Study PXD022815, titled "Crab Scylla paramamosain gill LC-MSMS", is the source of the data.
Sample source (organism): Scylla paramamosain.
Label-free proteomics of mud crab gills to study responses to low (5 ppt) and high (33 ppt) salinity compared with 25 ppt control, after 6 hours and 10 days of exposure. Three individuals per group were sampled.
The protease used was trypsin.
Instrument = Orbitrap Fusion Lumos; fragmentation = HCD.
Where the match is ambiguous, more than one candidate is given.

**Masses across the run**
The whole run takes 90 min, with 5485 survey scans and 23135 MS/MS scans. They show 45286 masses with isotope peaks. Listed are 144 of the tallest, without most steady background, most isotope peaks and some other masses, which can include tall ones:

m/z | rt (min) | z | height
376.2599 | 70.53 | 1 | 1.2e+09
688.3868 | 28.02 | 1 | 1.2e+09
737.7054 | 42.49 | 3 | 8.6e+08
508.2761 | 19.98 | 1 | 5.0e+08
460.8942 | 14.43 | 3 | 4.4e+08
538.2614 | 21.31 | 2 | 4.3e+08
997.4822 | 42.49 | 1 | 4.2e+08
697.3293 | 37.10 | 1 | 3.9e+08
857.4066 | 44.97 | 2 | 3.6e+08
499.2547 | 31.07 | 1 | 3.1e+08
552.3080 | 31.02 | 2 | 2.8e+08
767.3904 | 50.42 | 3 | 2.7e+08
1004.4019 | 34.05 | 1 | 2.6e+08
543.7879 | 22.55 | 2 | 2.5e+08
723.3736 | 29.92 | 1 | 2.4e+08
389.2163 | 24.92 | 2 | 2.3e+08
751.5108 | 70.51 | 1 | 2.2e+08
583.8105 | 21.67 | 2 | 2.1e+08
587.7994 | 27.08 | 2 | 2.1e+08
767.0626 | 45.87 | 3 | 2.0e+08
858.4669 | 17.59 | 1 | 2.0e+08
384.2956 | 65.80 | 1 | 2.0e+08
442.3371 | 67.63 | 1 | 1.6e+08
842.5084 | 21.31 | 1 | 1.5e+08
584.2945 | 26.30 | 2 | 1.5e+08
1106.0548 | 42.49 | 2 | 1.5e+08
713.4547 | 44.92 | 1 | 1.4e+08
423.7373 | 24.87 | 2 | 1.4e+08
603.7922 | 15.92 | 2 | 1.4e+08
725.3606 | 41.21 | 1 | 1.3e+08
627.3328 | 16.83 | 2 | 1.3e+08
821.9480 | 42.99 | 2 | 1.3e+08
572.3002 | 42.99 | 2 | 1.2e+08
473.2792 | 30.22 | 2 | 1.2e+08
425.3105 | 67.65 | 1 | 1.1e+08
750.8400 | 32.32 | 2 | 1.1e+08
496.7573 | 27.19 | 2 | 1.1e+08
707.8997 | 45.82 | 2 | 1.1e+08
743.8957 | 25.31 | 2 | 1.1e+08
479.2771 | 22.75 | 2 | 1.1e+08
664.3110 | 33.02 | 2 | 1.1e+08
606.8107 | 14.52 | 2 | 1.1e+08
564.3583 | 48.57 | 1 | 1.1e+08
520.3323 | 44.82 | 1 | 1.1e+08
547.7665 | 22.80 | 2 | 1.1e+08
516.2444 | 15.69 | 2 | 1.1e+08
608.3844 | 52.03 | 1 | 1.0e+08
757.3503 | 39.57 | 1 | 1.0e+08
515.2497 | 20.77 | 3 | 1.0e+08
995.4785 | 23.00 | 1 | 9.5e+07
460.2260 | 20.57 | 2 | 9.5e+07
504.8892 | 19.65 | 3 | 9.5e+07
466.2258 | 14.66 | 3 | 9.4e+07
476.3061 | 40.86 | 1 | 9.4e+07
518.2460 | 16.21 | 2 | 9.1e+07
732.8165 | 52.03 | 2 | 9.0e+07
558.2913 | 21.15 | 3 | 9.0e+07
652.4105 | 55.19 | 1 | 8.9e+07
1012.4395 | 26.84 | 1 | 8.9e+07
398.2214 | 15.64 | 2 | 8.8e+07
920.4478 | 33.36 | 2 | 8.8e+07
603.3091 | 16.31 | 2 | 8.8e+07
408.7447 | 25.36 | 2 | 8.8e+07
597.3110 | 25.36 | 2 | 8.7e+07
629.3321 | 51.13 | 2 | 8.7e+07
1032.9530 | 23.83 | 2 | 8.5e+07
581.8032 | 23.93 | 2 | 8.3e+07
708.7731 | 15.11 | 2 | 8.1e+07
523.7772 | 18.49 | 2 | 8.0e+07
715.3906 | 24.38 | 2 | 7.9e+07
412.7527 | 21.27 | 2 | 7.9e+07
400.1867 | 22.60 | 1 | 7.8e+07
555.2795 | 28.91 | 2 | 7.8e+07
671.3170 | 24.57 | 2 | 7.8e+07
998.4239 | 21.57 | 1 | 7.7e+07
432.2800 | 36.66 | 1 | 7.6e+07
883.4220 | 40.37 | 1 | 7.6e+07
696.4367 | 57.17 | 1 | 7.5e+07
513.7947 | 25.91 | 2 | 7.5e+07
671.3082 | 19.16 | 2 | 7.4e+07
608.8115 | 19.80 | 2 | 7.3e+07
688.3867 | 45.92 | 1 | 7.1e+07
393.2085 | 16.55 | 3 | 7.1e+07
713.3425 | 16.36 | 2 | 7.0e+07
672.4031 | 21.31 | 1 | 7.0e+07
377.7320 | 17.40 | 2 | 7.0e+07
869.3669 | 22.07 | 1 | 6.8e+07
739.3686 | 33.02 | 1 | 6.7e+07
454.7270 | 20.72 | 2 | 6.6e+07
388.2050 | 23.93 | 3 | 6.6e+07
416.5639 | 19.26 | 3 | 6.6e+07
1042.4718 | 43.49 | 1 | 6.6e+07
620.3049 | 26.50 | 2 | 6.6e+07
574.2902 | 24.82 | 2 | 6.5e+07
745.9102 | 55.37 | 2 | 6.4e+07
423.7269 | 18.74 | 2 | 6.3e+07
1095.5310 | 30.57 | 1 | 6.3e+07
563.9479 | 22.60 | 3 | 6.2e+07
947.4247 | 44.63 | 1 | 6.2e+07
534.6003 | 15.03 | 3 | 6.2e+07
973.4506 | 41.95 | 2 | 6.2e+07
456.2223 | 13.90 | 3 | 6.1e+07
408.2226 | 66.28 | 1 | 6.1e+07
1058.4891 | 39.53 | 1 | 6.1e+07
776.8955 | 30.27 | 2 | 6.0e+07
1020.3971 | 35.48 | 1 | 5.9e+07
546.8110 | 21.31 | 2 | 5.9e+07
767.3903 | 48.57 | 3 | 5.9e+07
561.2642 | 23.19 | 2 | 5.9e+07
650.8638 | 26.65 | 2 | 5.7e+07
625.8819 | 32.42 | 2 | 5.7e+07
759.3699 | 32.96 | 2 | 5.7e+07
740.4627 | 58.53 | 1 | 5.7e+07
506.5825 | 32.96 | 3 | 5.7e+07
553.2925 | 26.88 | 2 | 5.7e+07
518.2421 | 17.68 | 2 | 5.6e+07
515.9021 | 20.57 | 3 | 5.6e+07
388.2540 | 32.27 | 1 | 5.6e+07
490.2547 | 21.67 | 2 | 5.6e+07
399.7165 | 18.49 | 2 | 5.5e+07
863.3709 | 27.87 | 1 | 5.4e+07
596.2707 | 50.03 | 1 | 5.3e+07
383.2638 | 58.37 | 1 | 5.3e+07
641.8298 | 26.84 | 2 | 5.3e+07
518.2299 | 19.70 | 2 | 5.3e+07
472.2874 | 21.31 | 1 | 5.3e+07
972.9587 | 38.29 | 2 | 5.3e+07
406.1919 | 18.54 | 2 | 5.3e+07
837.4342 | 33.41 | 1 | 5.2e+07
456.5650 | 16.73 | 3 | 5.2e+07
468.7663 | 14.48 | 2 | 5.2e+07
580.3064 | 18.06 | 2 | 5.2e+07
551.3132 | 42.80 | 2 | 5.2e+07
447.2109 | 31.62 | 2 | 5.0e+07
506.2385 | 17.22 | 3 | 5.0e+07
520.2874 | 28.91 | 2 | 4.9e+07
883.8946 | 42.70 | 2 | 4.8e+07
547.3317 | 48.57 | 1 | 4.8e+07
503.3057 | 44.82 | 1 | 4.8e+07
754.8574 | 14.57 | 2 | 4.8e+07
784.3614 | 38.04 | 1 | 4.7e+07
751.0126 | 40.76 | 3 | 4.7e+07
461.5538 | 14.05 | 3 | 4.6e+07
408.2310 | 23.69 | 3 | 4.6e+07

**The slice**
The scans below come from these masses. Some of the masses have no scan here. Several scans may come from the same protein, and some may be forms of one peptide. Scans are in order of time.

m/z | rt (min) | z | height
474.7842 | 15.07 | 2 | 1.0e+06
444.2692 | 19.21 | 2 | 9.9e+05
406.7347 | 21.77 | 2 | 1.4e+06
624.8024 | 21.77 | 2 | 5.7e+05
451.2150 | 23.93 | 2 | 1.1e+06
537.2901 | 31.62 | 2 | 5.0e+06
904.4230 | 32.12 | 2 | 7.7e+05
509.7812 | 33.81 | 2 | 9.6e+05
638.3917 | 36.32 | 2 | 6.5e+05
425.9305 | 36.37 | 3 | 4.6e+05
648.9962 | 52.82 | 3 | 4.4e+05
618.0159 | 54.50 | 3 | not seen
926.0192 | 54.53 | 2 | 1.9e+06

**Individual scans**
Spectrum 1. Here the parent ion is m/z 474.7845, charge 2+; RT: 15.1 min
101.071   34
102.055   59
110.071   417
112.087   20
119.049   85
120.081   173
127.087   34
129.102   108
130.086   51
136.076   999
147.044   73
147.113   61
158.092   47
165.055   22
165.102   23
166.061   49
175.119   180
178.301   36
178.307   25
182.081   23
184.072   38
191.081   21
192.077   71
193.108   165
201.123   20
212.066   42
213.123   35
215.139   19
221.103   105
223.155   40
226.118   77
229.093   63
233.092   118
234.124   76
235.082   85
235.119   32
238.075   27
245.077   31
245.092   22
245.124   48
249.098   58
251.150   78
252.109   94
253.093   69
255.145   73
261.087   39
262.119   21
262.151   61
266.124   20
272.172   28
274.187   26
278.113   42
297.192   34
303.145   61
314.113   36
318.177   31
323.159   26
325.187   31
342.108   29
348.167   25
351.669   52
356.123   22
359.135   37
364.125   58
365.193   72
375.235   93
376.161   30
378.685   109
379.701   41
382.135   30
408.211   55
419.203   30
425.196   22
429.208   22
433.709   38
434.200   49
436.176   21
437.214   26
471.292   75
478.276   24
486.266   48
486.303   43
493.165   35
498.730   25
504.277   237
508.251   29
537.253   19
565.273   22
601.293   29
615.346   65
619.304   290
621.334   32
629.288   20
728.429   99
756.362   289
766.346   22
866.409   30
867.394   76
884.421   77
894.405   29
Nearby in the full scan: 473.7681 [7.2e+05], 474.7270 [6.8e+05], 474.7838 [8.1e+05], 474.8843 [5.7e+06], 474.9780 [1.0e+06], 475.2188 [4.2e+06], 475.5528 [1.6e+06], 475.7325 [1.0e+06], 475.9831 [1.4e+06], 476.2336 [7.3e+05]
Top hit: no confident match

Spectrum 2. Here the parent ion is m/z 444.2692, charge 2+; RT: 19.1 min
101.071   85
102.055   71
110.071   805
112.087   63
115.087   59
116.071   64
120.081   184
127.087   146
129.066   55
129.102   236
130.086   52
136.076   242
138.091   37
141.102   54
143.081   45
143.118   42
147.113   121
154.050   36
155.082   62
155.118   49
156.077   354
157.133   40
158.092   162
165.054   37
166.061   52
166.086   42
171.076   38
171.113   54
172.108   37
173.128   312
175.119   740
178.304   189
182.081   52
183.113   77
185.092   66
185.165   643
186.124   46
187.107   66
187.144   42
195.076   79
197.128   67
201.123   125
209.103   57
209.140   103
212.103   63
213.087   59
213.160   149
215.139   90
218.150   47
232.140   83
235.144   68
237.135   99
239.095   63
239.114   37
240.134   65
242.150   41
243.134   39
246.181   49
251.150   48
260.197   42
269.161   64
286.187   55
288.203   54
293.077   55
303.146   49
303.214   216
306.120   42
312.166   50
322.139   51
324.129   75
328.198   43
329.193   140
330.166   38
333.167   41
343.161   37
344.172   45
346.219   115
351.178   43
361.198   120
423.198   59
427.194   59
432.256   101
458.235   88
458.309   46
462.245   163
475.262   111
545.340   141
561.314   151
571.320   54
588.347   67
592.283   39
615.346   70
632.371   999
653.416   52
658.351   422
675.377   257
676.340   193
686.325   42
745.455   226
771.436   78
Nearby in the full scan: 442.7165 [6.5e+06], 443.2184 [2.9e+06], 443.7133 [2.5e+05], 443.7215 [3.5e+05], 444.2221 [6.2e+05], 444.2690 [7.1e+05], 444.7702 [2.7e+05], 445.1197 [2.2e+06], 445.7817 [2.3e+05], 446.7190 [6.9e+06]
Top hit: [Carbamyl]-VLSIEKR
P(correct): 70%
Alternative assignments: VLSIEK[Carbamyl]R - 15%
Positional isomers that this scan does not fully resolve.
Protein: Ig-like domain-containing protein (O3P69_017703, A0AAW0TXX7)
Marked peaks (best match): 102.055 is immonium E; 112.087 is immonium R-17; 115.087 is a1; 143.081 is b1; 158.092 is y1-17; 175.119 is y1; 286.187 is y2-17; 303.214 is y2; 330.166 is internal SIE; 432.256 is y3; 545.340 is y4; 615.346 is y5-17; 632.371 is y5; 745.455 is y6

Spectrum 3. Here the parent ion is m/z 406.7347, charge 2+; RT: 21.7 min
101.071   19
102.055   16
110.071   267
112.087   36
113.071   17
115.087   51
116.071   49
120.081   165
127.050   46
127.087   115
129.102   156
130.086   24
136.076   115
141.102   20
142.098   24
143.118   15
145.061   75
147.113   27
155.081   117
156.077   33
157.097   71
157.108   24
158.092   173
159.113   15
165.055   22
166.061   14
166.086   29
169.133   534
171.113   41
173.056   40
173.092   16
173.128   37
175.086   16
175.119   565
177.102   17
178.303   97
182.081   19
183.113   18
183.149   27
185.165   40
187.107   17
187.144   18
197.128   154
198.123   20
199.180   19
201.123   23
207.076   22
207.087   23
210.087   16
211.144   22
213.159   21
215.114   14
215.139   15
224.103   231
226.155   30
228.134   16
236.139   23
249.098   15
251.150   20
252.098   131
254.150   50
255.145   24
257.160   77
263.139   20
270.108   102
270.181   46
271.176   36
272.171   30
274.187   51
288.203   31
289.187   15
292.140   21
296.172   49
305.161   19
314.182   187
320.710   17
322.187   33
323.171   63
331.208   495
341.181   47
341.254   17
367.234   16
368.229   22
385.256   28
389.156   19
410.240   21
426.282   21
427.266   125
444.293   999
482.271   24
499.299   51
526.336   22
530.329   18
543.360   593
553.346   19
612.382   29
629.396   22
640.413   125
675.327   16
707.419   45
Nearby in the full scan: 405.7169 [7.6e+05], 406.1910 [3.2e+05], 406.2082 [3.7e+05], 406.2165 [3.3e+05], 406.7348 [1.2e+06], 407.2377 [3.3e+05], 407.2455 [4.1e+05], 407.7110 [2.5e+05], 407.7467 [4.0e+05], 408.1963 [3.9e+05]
Top hit: DGPVIGVR
P(correct): 99%
Protein: Transgelin (O3P69_001276, A0AAW0USA0)
Marked peaks: 112.087 is immonium R-17; 127.087 is internal GP-28; 129.102 is internal GV-28; 143.118 is internal IG-28; 145.061 is a2; 155.081 is internal GP; 157.097 is internal GV; 157.108 is y1-18; 158.092 is y1-17; 169.133 is internal PV-28; 171.113 is internal IG; 173.056 is b2; 175.119 is y1; 185.165 is internal VI-28; 197.128 is internal PV; 213.159 is internal VI; 252.098 is b3-18; 254.150 is internal GPV; 257.160 is y2-17; 270.108 is b3; 270.181 is internal VIG; 274.187 is y2; 314.182 is y3-17; 320.710 is y6^2+; 331.208 is y3; 367.234 is internal GPVI; 426.282 is y4-18; 427.266 is y4-17; 444.293 is y4; 526.336 is y5-17; 543.360 is y5; 640.413 is y6

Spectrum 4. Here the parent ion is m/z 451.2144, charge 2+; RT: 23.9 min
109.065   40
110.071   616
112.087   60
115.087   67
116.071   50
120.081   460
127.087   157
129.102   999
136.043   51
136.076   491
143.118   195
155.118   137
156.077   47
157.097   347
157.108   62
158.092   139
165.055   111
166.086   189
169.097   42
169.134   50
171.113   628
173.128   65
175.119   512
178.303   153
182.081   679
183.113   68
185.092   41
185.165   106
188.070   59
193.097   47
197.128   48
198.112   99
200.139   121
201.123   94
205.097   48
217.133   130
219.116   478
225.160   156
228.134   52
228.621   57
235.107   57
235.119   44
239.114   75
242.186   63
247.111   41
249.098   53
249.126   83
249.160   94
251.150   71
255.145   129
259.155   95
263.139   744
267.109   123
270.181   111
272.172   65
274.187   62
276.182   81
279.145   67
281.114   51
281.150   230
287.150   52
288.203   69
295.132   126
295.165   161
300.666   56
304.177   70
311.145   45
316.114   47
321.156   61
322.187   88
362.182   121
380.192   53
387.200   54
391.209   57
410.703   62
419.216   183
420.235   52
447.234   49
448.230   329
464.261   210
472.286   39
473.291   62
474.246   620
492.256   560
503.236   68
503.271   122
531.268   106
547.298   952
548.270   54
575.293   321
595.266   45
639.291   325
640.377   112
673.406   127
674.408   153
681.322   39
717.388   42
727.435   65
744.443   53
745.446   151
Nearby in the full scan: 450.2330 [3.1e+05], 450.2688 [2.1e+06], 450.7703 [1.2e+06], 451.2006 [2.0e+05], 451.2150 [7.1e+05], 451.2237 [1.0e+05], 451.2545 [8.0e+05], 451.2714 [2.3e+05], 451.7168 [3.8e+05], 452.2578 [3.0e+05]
Top hit: RFSTM[Oxidation]PF
P(correct): 98%
Protein: Collagen IV NC1 domain-containing protein (O3P69_006573, A0AAW0U358)
Marked peaks: 112.087 is immonium R-17; 120.081 is immonium F; 166.086 is y1; 263.139 is y2; 276.182 is a2; 287.150 is b2-17; 304.177 is b2; 311.145 is b5-18^2+; 391.209 is b3; 419.216 is parent-64^2+; 464.261 is a4; 474.246 is b4-18; 492.256 is b4; 575.293 is b5-64; 639.291 is b5; 681.322 is y6-64

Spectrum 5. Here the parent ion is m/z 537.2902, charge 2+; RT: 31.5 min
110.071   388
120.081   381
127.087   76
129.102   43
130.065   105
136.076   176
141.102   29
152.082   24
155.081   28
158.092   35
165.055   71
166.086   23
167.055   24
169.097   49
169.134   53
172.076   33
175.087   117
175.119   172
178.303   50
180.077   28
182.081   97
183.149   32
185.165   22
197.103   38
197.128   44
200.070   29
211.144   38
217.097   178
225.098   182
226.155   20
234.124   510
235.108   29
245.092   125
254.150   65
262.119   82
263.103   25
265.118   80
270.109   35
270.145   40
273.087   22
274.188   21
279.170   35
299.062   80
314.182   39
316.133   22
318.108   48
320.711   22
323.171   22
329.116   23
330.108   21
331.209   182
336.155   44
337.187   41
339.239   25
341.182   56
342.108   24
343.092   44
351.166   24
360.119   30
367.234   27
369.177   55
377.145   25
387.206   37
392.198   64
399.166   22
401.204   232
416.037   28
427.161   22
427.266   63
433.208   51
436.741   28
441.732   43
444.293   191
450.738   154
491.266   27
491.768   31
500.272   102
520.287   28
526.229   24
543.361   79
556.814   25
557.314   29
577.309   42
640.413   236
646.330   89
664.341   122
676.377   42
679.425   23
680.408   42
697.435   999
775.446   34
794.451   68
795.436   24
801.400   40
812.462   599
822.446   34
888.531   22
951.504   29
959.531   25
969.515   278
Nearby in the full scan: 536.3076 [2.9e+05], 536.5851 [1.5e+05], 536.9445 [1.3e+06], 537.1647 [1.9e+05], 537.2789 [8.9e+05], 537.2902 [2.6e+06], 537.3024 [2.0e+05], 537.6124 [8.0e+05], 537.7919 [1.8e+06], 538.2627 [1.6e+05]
Compared with scan 3, this peptide measures about 261.11 Da heavier. Shared peaks include scan 3's y1, y2, y3, y4, y5, y6 and y6^2+.
Top hit: NFDGPVIGVR
P(correct): 99%
Protein: Transgelin (O3P69_001276, A0AAW0USA0)
Marked peaks: 120.081 is immonium F; 127.087 is internal GP-28; 155.081 is internal GP; 158.092 is y1-17; 169.134 is internal PV-28; 175.119 is y1; 197.128 is internal PV; 234.124 is a2; 235.108 is internal FD-28; 245.092 is b2-17; 254.150 is internal GPV; 262.119 is b2; 263.103 is internal FD; 270.109 is internal DGP; 274.188 is y2; 314.182 is y3-17; 320.711 is y6^2+; 331.209 is y3; 360.119 is b3-17; 367.234 is internal GPVI; 369.177 is internal DGPV; 377.145 is b3; 427.266 is y4-17; 444.293 is y4; 543.361 is y5; 640.413 is y6; 680.408 is y7-17; 697.435 is y7; 794.451 is y8-18; 795.436 is y8-17; 812.462 is y8; 959.531 is y9

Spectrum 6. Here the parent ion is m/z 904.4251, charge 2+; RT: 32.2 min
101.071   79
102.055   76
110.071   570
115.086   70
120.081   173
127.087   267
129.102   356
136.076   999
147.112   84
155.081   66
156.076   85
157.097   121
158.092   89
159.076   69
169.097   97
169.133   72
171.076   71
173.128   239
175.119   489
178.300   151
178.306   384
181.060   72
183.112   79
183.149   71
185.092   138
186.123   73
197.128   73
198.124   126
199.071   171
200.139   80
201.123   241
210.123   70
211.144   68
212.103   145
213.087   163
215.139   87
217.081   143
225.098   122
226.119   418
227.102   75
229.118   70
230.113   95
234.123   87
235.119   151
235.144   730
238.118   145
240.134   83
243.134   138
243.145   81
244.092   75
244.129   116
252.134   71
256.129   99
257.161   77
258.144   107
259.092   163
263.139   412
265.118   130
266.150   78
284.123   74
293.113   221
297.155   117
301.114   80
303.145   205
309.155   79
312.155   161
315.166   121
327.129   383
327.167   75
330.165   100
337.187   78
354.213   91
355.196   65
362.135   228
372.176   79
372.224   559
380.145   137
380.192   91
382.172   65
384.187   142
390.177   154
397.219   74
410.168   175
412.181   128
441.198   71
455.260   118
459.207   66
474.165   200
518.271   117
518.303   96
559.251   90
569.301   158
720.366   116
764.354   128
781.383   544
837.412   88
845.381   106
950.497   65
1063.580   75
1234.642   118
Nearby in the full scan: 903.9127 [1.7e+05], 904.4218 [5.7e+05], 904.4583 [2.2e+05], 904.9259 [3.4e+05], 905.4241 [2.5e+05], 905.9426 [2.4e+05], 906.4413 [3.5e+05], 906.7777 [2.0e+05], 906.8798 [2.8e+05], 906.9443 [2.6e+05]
Top hit: VYESLEELPDNM[Oxidation]PQK
P(correct): 90%
Protein: Uncharacterized protein (O3P69_018791, A0AAW0SSU9)
Marked peaks: 101.071 is immonium Q; 102.055 is immonium E; 129.102 is y1-18; 136.076 is immonium Y; 147.112 is y1; 235.144 is a2; 257.161 is y2-18; 258.144 is y2-17; 263.139 is b2; 312.155 is internal ESL-18; 327.129 is internal PDN; 330.165 is internal ESL; 354.213 is y3-18; 355.196 is y3-17; 362.135 is internal YES-18; 372.176 is internal LEE; 372.224 is y3; 380.145 is internal YES; 455.260 is y4-64; 459.207 is internal ESLE; 474.165 is internal PDNM[Oxidation]; 569.301 is y5-64; 764.354 is y13-18^2+; 781.383 is y7-64; 845.381 is y7

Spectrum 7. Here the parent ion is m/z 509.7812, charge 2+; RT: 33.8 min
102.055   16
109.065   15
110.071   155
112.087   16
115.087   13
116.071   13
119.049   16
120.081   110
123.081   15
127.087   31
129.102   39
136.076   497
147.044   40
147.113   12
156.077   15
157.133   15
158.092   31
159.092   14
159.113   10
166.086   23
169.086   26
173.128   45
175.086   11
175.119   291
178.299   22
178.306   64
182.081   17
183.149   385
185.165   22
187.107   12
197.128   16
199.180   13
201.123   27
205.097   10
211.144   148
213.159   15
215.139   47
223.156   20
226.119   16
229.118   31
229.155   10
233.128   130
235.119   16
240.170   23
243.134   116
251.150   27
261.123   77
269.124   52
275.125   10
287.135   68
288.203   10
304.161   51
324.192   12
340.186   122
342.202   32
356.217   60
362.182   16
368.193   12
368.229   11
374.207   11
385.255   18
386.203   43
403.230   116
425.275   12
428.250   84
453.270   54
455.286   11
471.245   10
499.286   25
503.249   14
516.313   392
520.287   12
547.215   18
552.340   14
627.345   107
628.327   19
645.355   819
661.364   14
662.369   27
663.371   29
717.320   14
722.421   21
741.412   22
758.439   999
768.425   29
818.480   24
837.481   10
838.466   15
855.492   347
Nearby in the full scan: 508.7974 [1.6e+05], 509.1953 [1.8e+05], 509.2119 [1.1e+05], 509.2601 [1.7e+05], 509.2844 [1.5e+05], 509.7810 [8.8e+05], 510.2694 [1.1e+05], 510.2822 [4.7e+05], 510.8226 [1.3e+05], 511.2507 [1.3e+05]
Top hit: YPLEEVIR
P(correct): 70%
Marked peaks: 102.055 is immonium E; 112.087 is immonium R-17; 136.076 is immonium Y; 158.092 is y1-17; 175.119 is y1; 183.149 is internal PL-28; 185.165 is internal VI-28; 201.123 is internal EV-28; 211.144 is internal PL; 213.159 is internal VI; 215.139 is internal LE-28; 229.118 is internal EV; 233.128 is a2; 243.134 is internal LE; 261.123 is b2; 288.203 is y2; 324.192 is internal EVI-18; 340.186 is internal PLE; 342.202 is internal EVI; 374.207 is b3; 428.250 is y7^2+; 471.245 is internal LEEV; 499.286 is y4-17; 503.249 is b4; 516.313 is y4; 627.345 is y5-18; 628.327 is y5-17; 645.355 is y5; 741.412 is y6-17; 758.439 is y6; 837.481 is y7-18; 838.466 is y7-17; 855.492 is y7

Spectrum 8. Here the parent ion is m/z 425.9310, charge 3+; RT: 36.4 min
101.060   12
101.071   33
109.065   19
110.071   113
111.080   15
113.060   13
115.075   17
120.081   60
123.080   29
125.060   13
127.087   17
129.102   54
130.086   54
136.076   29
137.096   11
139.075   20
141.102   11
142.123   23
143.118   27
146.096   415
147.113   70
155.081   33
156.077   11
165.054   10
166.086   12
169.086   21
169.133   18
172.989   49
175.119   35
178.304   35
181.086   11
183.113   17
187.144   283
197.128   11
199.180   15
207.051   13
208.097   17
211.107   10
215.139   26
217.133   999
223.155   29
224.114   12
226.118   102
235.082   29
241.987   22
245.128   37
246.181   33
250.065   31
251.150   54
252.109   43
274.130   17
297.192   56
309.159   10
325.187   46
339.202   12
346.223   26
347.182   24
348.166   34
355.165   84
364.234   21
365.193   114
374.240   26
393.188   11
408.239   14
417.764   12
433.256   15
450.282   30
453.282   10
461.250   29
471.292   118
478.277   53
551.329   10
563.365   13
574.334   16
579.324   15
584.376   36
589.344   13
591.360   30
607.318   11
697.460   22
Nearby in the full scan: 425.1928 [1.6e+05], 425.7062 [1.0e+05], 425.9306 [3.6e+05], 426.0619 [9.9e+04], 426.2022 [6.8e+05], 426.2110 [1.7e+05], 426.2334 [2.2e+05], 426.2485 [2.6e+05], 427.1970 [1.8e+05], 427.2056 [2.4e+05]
Top hit: TLLNHLLPGAVK
P(correct): 98%
Protein: Transgelin (O3P69_001276, A0AAW0USA0)
Marked peaks: 110.071 is immonium H; 129.102 is y1-18; 130.086 is y1-17; 147.113 is y1; 187.144 is a2; 197.128 is b2-18; 215.139 is b2; 226.118 is internal PGA; 246.181 is y2; 325.187 is internal PGAV; 339.202 is internal LPGA; 364.234 is internal HLL; 365.193 is internal LNH; 374.240 is y4; 417.764 is y8^2+; 471.292 is y5; 478.277 is internal LLNH; 551.329 is a5; 579.324 is b5; 584.376 is y6; 697.460 is y7

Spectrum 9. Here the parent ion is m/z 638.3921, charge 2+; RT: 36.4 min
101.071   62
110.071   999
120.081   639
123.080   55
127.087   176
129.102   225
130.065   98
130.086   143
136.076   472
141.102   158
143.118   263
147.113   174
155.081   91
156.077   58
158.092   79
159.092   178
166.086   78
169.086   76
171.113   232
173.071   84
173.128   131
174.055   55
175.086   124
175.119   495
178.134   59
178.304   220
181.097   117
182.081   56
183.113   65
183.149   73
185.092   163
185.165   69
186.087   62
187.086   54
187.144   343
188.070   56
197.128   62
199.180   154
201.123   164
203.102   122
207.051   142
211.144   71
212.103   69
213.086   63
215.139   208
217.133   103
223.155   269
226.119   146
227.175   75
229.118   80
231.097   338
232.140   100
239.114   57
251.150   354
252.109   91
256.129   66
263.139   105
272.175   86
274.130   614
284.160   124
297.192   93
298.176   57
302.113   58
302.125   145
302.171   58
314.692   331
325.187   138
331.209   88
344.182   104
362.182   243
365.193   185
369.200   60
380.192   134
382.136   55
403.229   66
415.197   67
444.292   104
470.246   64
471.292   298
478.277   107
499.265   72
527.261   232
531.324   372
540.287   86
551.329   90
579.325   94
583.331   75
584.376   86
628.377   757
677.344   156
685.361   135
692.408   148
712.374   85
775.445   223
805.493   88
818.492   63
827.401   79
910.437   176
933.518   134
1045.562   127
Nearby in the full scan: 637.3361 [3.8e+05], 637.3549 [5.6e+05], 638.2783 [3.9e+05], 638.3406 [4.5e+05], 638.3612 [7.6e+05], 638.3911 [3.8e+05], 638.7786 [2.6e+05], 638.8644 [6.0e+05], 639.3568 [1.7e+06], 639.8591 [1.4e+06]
The same neutral mass as scan 8, in a different charge state and at about the same time. Shared peaks include that scan's b2, b5, y1, y5 and y6.
Top hit: TLLNHLLPGAVK
P(correct): 60%
Protein: Transgelin (O3P69_001276, A0AAW0USA0), if the peptide is right
Marked peaks: 110.071 is immonium H; 129.102 is y1-18; 130.086 is y1-17; 147.113 is y1; 187.144 is a2; 197.128 is b2-18; 215.139 is b2; 471.292 is y5; 531.324 is y10^2+; 551.329 is a5; 579.325 is b5; 584.376 is y6; 692.408 is b6; 805.493 is b7

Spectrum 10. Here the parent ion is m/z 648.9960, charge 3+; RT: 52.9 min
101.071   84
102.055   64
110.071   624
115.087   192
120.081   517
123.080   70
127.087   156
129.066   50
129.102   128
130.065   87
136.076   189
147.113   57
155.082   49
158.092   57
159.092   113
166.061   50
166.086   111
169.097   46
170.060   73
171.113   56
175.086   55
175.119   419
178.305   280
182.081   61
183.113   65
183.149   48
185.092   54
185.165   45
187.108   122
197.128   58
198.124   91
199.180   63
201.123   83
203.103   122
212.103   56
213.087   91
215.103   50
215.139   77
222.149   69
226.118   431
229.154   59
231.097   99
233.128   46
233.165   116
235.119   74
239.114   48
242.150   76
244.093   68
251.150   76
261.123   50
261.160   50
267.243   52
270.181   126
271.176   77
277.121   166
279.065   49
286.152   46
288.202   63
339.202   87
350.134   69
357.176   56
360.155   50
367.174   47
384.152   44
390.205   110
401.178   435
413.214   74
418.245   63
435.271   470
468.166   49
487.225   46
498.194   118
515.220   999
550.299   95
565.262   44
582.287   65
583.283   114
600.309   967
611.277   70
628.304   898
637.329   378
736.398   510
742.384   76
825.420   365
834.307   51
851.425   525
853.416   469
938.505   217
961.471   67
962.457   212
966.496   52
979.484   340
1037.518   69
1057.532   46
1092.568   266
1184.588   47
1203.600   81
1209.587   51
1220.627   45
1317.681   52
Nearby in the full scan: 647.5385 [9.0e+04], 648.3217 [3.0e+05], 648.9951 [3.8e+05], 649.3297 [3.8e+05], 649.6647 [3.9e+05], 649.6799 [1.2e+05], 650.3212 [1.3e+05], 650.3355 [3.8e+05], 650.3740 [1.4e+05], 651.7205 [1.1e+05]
Top hit: REDNIPQLQDVSDFLR
P(correct): 99%
Protein: phenylalanine 4-monooxygenase (O3P69_000735, A0AAW0UQW6)
Marked peaks: 101.071 is immonium Q; 102.055 is immonium E; 120.081 is immonium F; 158.092 is y1-17; 169.097 is internal VS-18; 175.119 is y1; 187.108 is internal VS; 198.124 is internal PQ-28; 215.103 is internal DV; 226.118 is internal PQ; 233.165 is internal FL-28; 242.150 is internal QL; 244.093 is internal QD; 261.160 is internal FL; 271.176 is y2-17; 286.152 is b2; 288.202 is y2; 339.202 is internal IPQ; 350.134 is internal SDF; 357.176 is internal LQD; 384.152 is b3-17; 401.178 is b3; 418.245 is y3-17; 435.271 is y3; 487.225 is a4; 498.194 is b4-17; 515.220 is b4; 550.299 is y4; 582.287 is internal PQLQD; 600.309 is a5; 611.277 is b5-17; 628.304 is b5; 637.329 is y5; 736.398 is y6; 825.420 is a7; 851.425 is y7; 853.416 is b7; 938.505 is a8; 961.471 is y8-18; 962.457 is y8-17; 966.496 is b8; 979.484 is y8; 1092.568 is y9; 1203.600 is y10-17; 1209.587 is b10; 1220.627 is y10; 1317.681 is y11

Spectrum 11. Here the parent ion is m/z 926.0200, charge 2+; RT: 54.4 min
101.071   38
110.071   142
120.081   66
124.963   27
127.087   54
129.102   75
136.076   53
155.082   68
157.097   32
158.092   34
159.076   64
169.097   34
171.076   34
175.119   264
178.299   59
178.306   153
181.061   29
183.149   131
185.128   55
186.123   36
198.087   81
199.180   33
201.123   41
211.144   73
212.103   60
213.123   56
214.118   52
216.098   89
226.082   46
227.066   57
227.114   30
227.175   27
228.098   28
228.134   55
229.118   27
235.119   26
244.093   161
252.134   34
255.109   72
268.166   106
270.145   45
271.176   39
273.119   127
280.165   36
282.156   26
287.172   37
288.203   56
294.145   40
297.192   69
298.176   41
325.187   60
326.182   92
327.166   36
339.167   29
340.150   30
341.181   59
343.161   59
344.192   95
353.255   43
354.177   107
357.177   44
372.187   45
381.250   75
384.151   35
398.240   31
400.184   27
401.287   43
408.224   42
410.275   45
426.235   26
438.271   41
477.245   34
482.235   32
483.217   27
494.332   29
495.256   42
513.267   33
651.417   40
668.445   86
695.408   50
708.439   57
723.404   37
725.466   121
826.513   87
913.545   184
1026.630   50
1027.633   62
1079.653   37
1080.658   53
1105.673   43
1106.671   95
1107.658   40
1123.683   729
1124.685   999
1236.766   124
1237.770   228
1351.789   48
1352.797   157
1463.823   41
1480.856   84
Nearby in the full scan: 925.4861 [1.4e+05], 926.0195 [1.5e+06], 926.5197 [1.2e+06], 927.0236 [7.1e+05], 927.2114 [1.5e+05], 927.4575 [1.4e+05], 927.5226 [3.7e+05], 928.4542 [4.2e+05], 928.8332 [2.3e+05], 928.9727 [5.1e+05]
Top hit: GTGGVQDLPISTGPGLIIR
P(correct): 99%
Protein: Ig-like domain-containing protein (O3P69_017703, A0AAW0TXX7)
Marked peaks: 101.071 is immonium Q; 158.092 is y1-17; 159.076 is b2; 175.119 is y1; 198.087 is b3-18; 212.103 is internal GPG; 214.118 is internal GGV; 216.098 is b3; 255.109 is b4-18; 268.166 is internal PGL; 271.176 is y2-17; 273.119 is b4; 280.165 is internal PIS-18; 288.203 is y2; 298.176 is internal PIS; 325.187 is internal GPGL; 343.161 is internal VQD; 344.192 is a5; 354.177 is b5-18; 357.177 is internal QDL; 372.187 is b5; 381.250 is internal PGLI; 400.184 is internal GVQD; 401.287 is y3; 482.235 is b6-18; 483.217 is b6-17; 494.332 is internal PGLII; 651.417 is y6-17; 668.445 is y6; 708.439 is y7-17; 725.466 is y7; 826.513 is y8; 913.545 is y9; 1026.630 is y10; 1027.633 is y10 isotope; 1105.673 is y11-18; 1123.683 is y11; 1124.685 is y11 isotope; 1236.766 is y12; 1351.789 is y13

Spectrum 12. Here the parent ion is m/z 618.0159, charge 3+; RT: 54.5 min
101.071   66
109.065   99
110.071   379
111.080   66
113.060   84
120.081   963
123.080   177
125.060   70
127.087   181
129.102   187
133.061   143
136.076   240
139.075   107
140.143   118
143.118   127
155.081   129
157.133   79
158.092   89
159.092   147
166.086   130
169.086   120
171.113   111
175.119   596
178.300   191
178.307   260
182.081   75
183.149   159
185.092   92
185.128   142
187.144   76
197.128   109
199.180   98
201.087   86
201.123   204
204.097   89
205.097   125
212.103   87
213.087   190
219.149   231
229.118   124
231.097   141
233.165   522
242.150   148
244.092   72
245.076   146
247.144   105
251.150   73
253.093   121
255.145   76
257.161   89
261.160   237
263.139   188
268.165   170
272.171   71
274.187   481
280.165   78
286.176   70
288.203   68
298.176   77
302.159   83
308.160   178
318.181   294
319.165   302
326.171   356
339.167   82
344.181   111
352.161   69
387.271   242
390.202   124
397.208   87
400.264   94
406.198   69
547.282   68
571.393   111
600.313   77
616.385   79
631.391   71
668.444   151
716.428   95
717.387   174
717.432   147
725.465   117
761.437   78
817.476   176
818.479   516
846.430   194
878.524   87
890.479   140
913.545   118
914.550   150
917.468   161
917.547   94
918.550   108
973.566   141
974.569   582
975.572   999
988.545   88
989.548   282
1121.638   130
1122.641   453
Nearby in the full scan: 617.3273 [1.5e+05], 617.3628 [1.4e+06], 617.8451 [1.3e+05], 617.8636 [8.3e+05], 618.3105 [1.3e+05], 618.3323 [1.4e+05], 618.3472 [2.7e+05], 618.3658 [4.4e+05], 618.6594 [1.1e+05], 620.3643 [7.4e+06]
Top hit: GTGGVQDLPISTGPGLIIR as its M+1 isotope
P(correct): 75%
Protein: Ig-like domain-containing protein (O3P69_017703, A0AAW0TXX7), if the peptide is right
Marked peaks: 101.071 is immonium Q; 158.092 is y1-17; 175.119 is y1; 288.203 is y2; 571.393 is y5; 668.444 is y6; 725.465 is y7; 818.479 is y16^2+; 913.545 is y9; 914.550 is y9 isotope

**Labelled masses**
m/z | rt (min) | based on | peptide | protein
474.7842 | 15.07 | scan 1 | unlabelled | -
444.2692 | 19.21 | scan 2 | [Carbamyl]-VLSIEKR (site uncertain) | Ig-like domain-containing protein (A0AAW0TXX7)
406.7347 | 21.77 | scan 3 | DGPVIGVR | Transgelin (A0AAW0USA0)
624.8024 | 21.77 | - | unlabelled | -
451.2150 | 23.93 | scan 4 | RFSTM[Oxidation]PF | Collagen IV NC1 domain-containing protein (A0AAW0U358)
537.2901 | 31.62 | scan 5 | NFDGPVIGVR | Transgelin (A0AAW0USA0)
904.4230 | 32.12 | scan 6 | VYESLEELPDNM[Oxidation]PQK | Uncharacterized protein (A0AAW0SSU9)
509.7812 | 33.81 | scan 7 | YPLEEVIR (uncertain) | -
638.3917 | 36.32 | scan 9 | TLLNHLLPGAVK (uncertain) | Transgelin (A0AAW0USA0), if the peptide is right
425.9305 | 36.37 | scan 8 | TLLNHLLPGAVK | Transgelin (A0AAW0USA0)
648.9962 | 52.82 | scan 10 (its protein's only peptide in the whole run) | REDNIPQLQDVSDFLR | phenylalanine 4-monooxygenase (A0AAW0UQW6) (rests on one peptide)
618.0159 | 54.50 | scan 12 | GTGGVQDLPISTGPGLIIR as its M+1 isotope (uncertain) | Ig-like domain-containing protein (A0AAW0TXX7), if the peptide is right
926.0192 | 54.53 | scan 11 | GTGGVQDLPISTGPGLIIR | Ig-like domain-containing protein (A0AAW0TXX7)

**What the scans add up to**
- Scans 2 and 11: 2 peptides of Ig-like domain-containing protein (O3P69_017703, A0AAW0TXX7). These scans cover residues 56-74 and 283-289 of its 358 residues. Scan 12 may belong here too.
- Scans 3, 5 and 8: 3 peptides of Transgelin (O3P69_001276, A0AAW0USA0). These scans cover residues 197-208 and 270-279 of its 373 residues. Scan 9 may belong here too.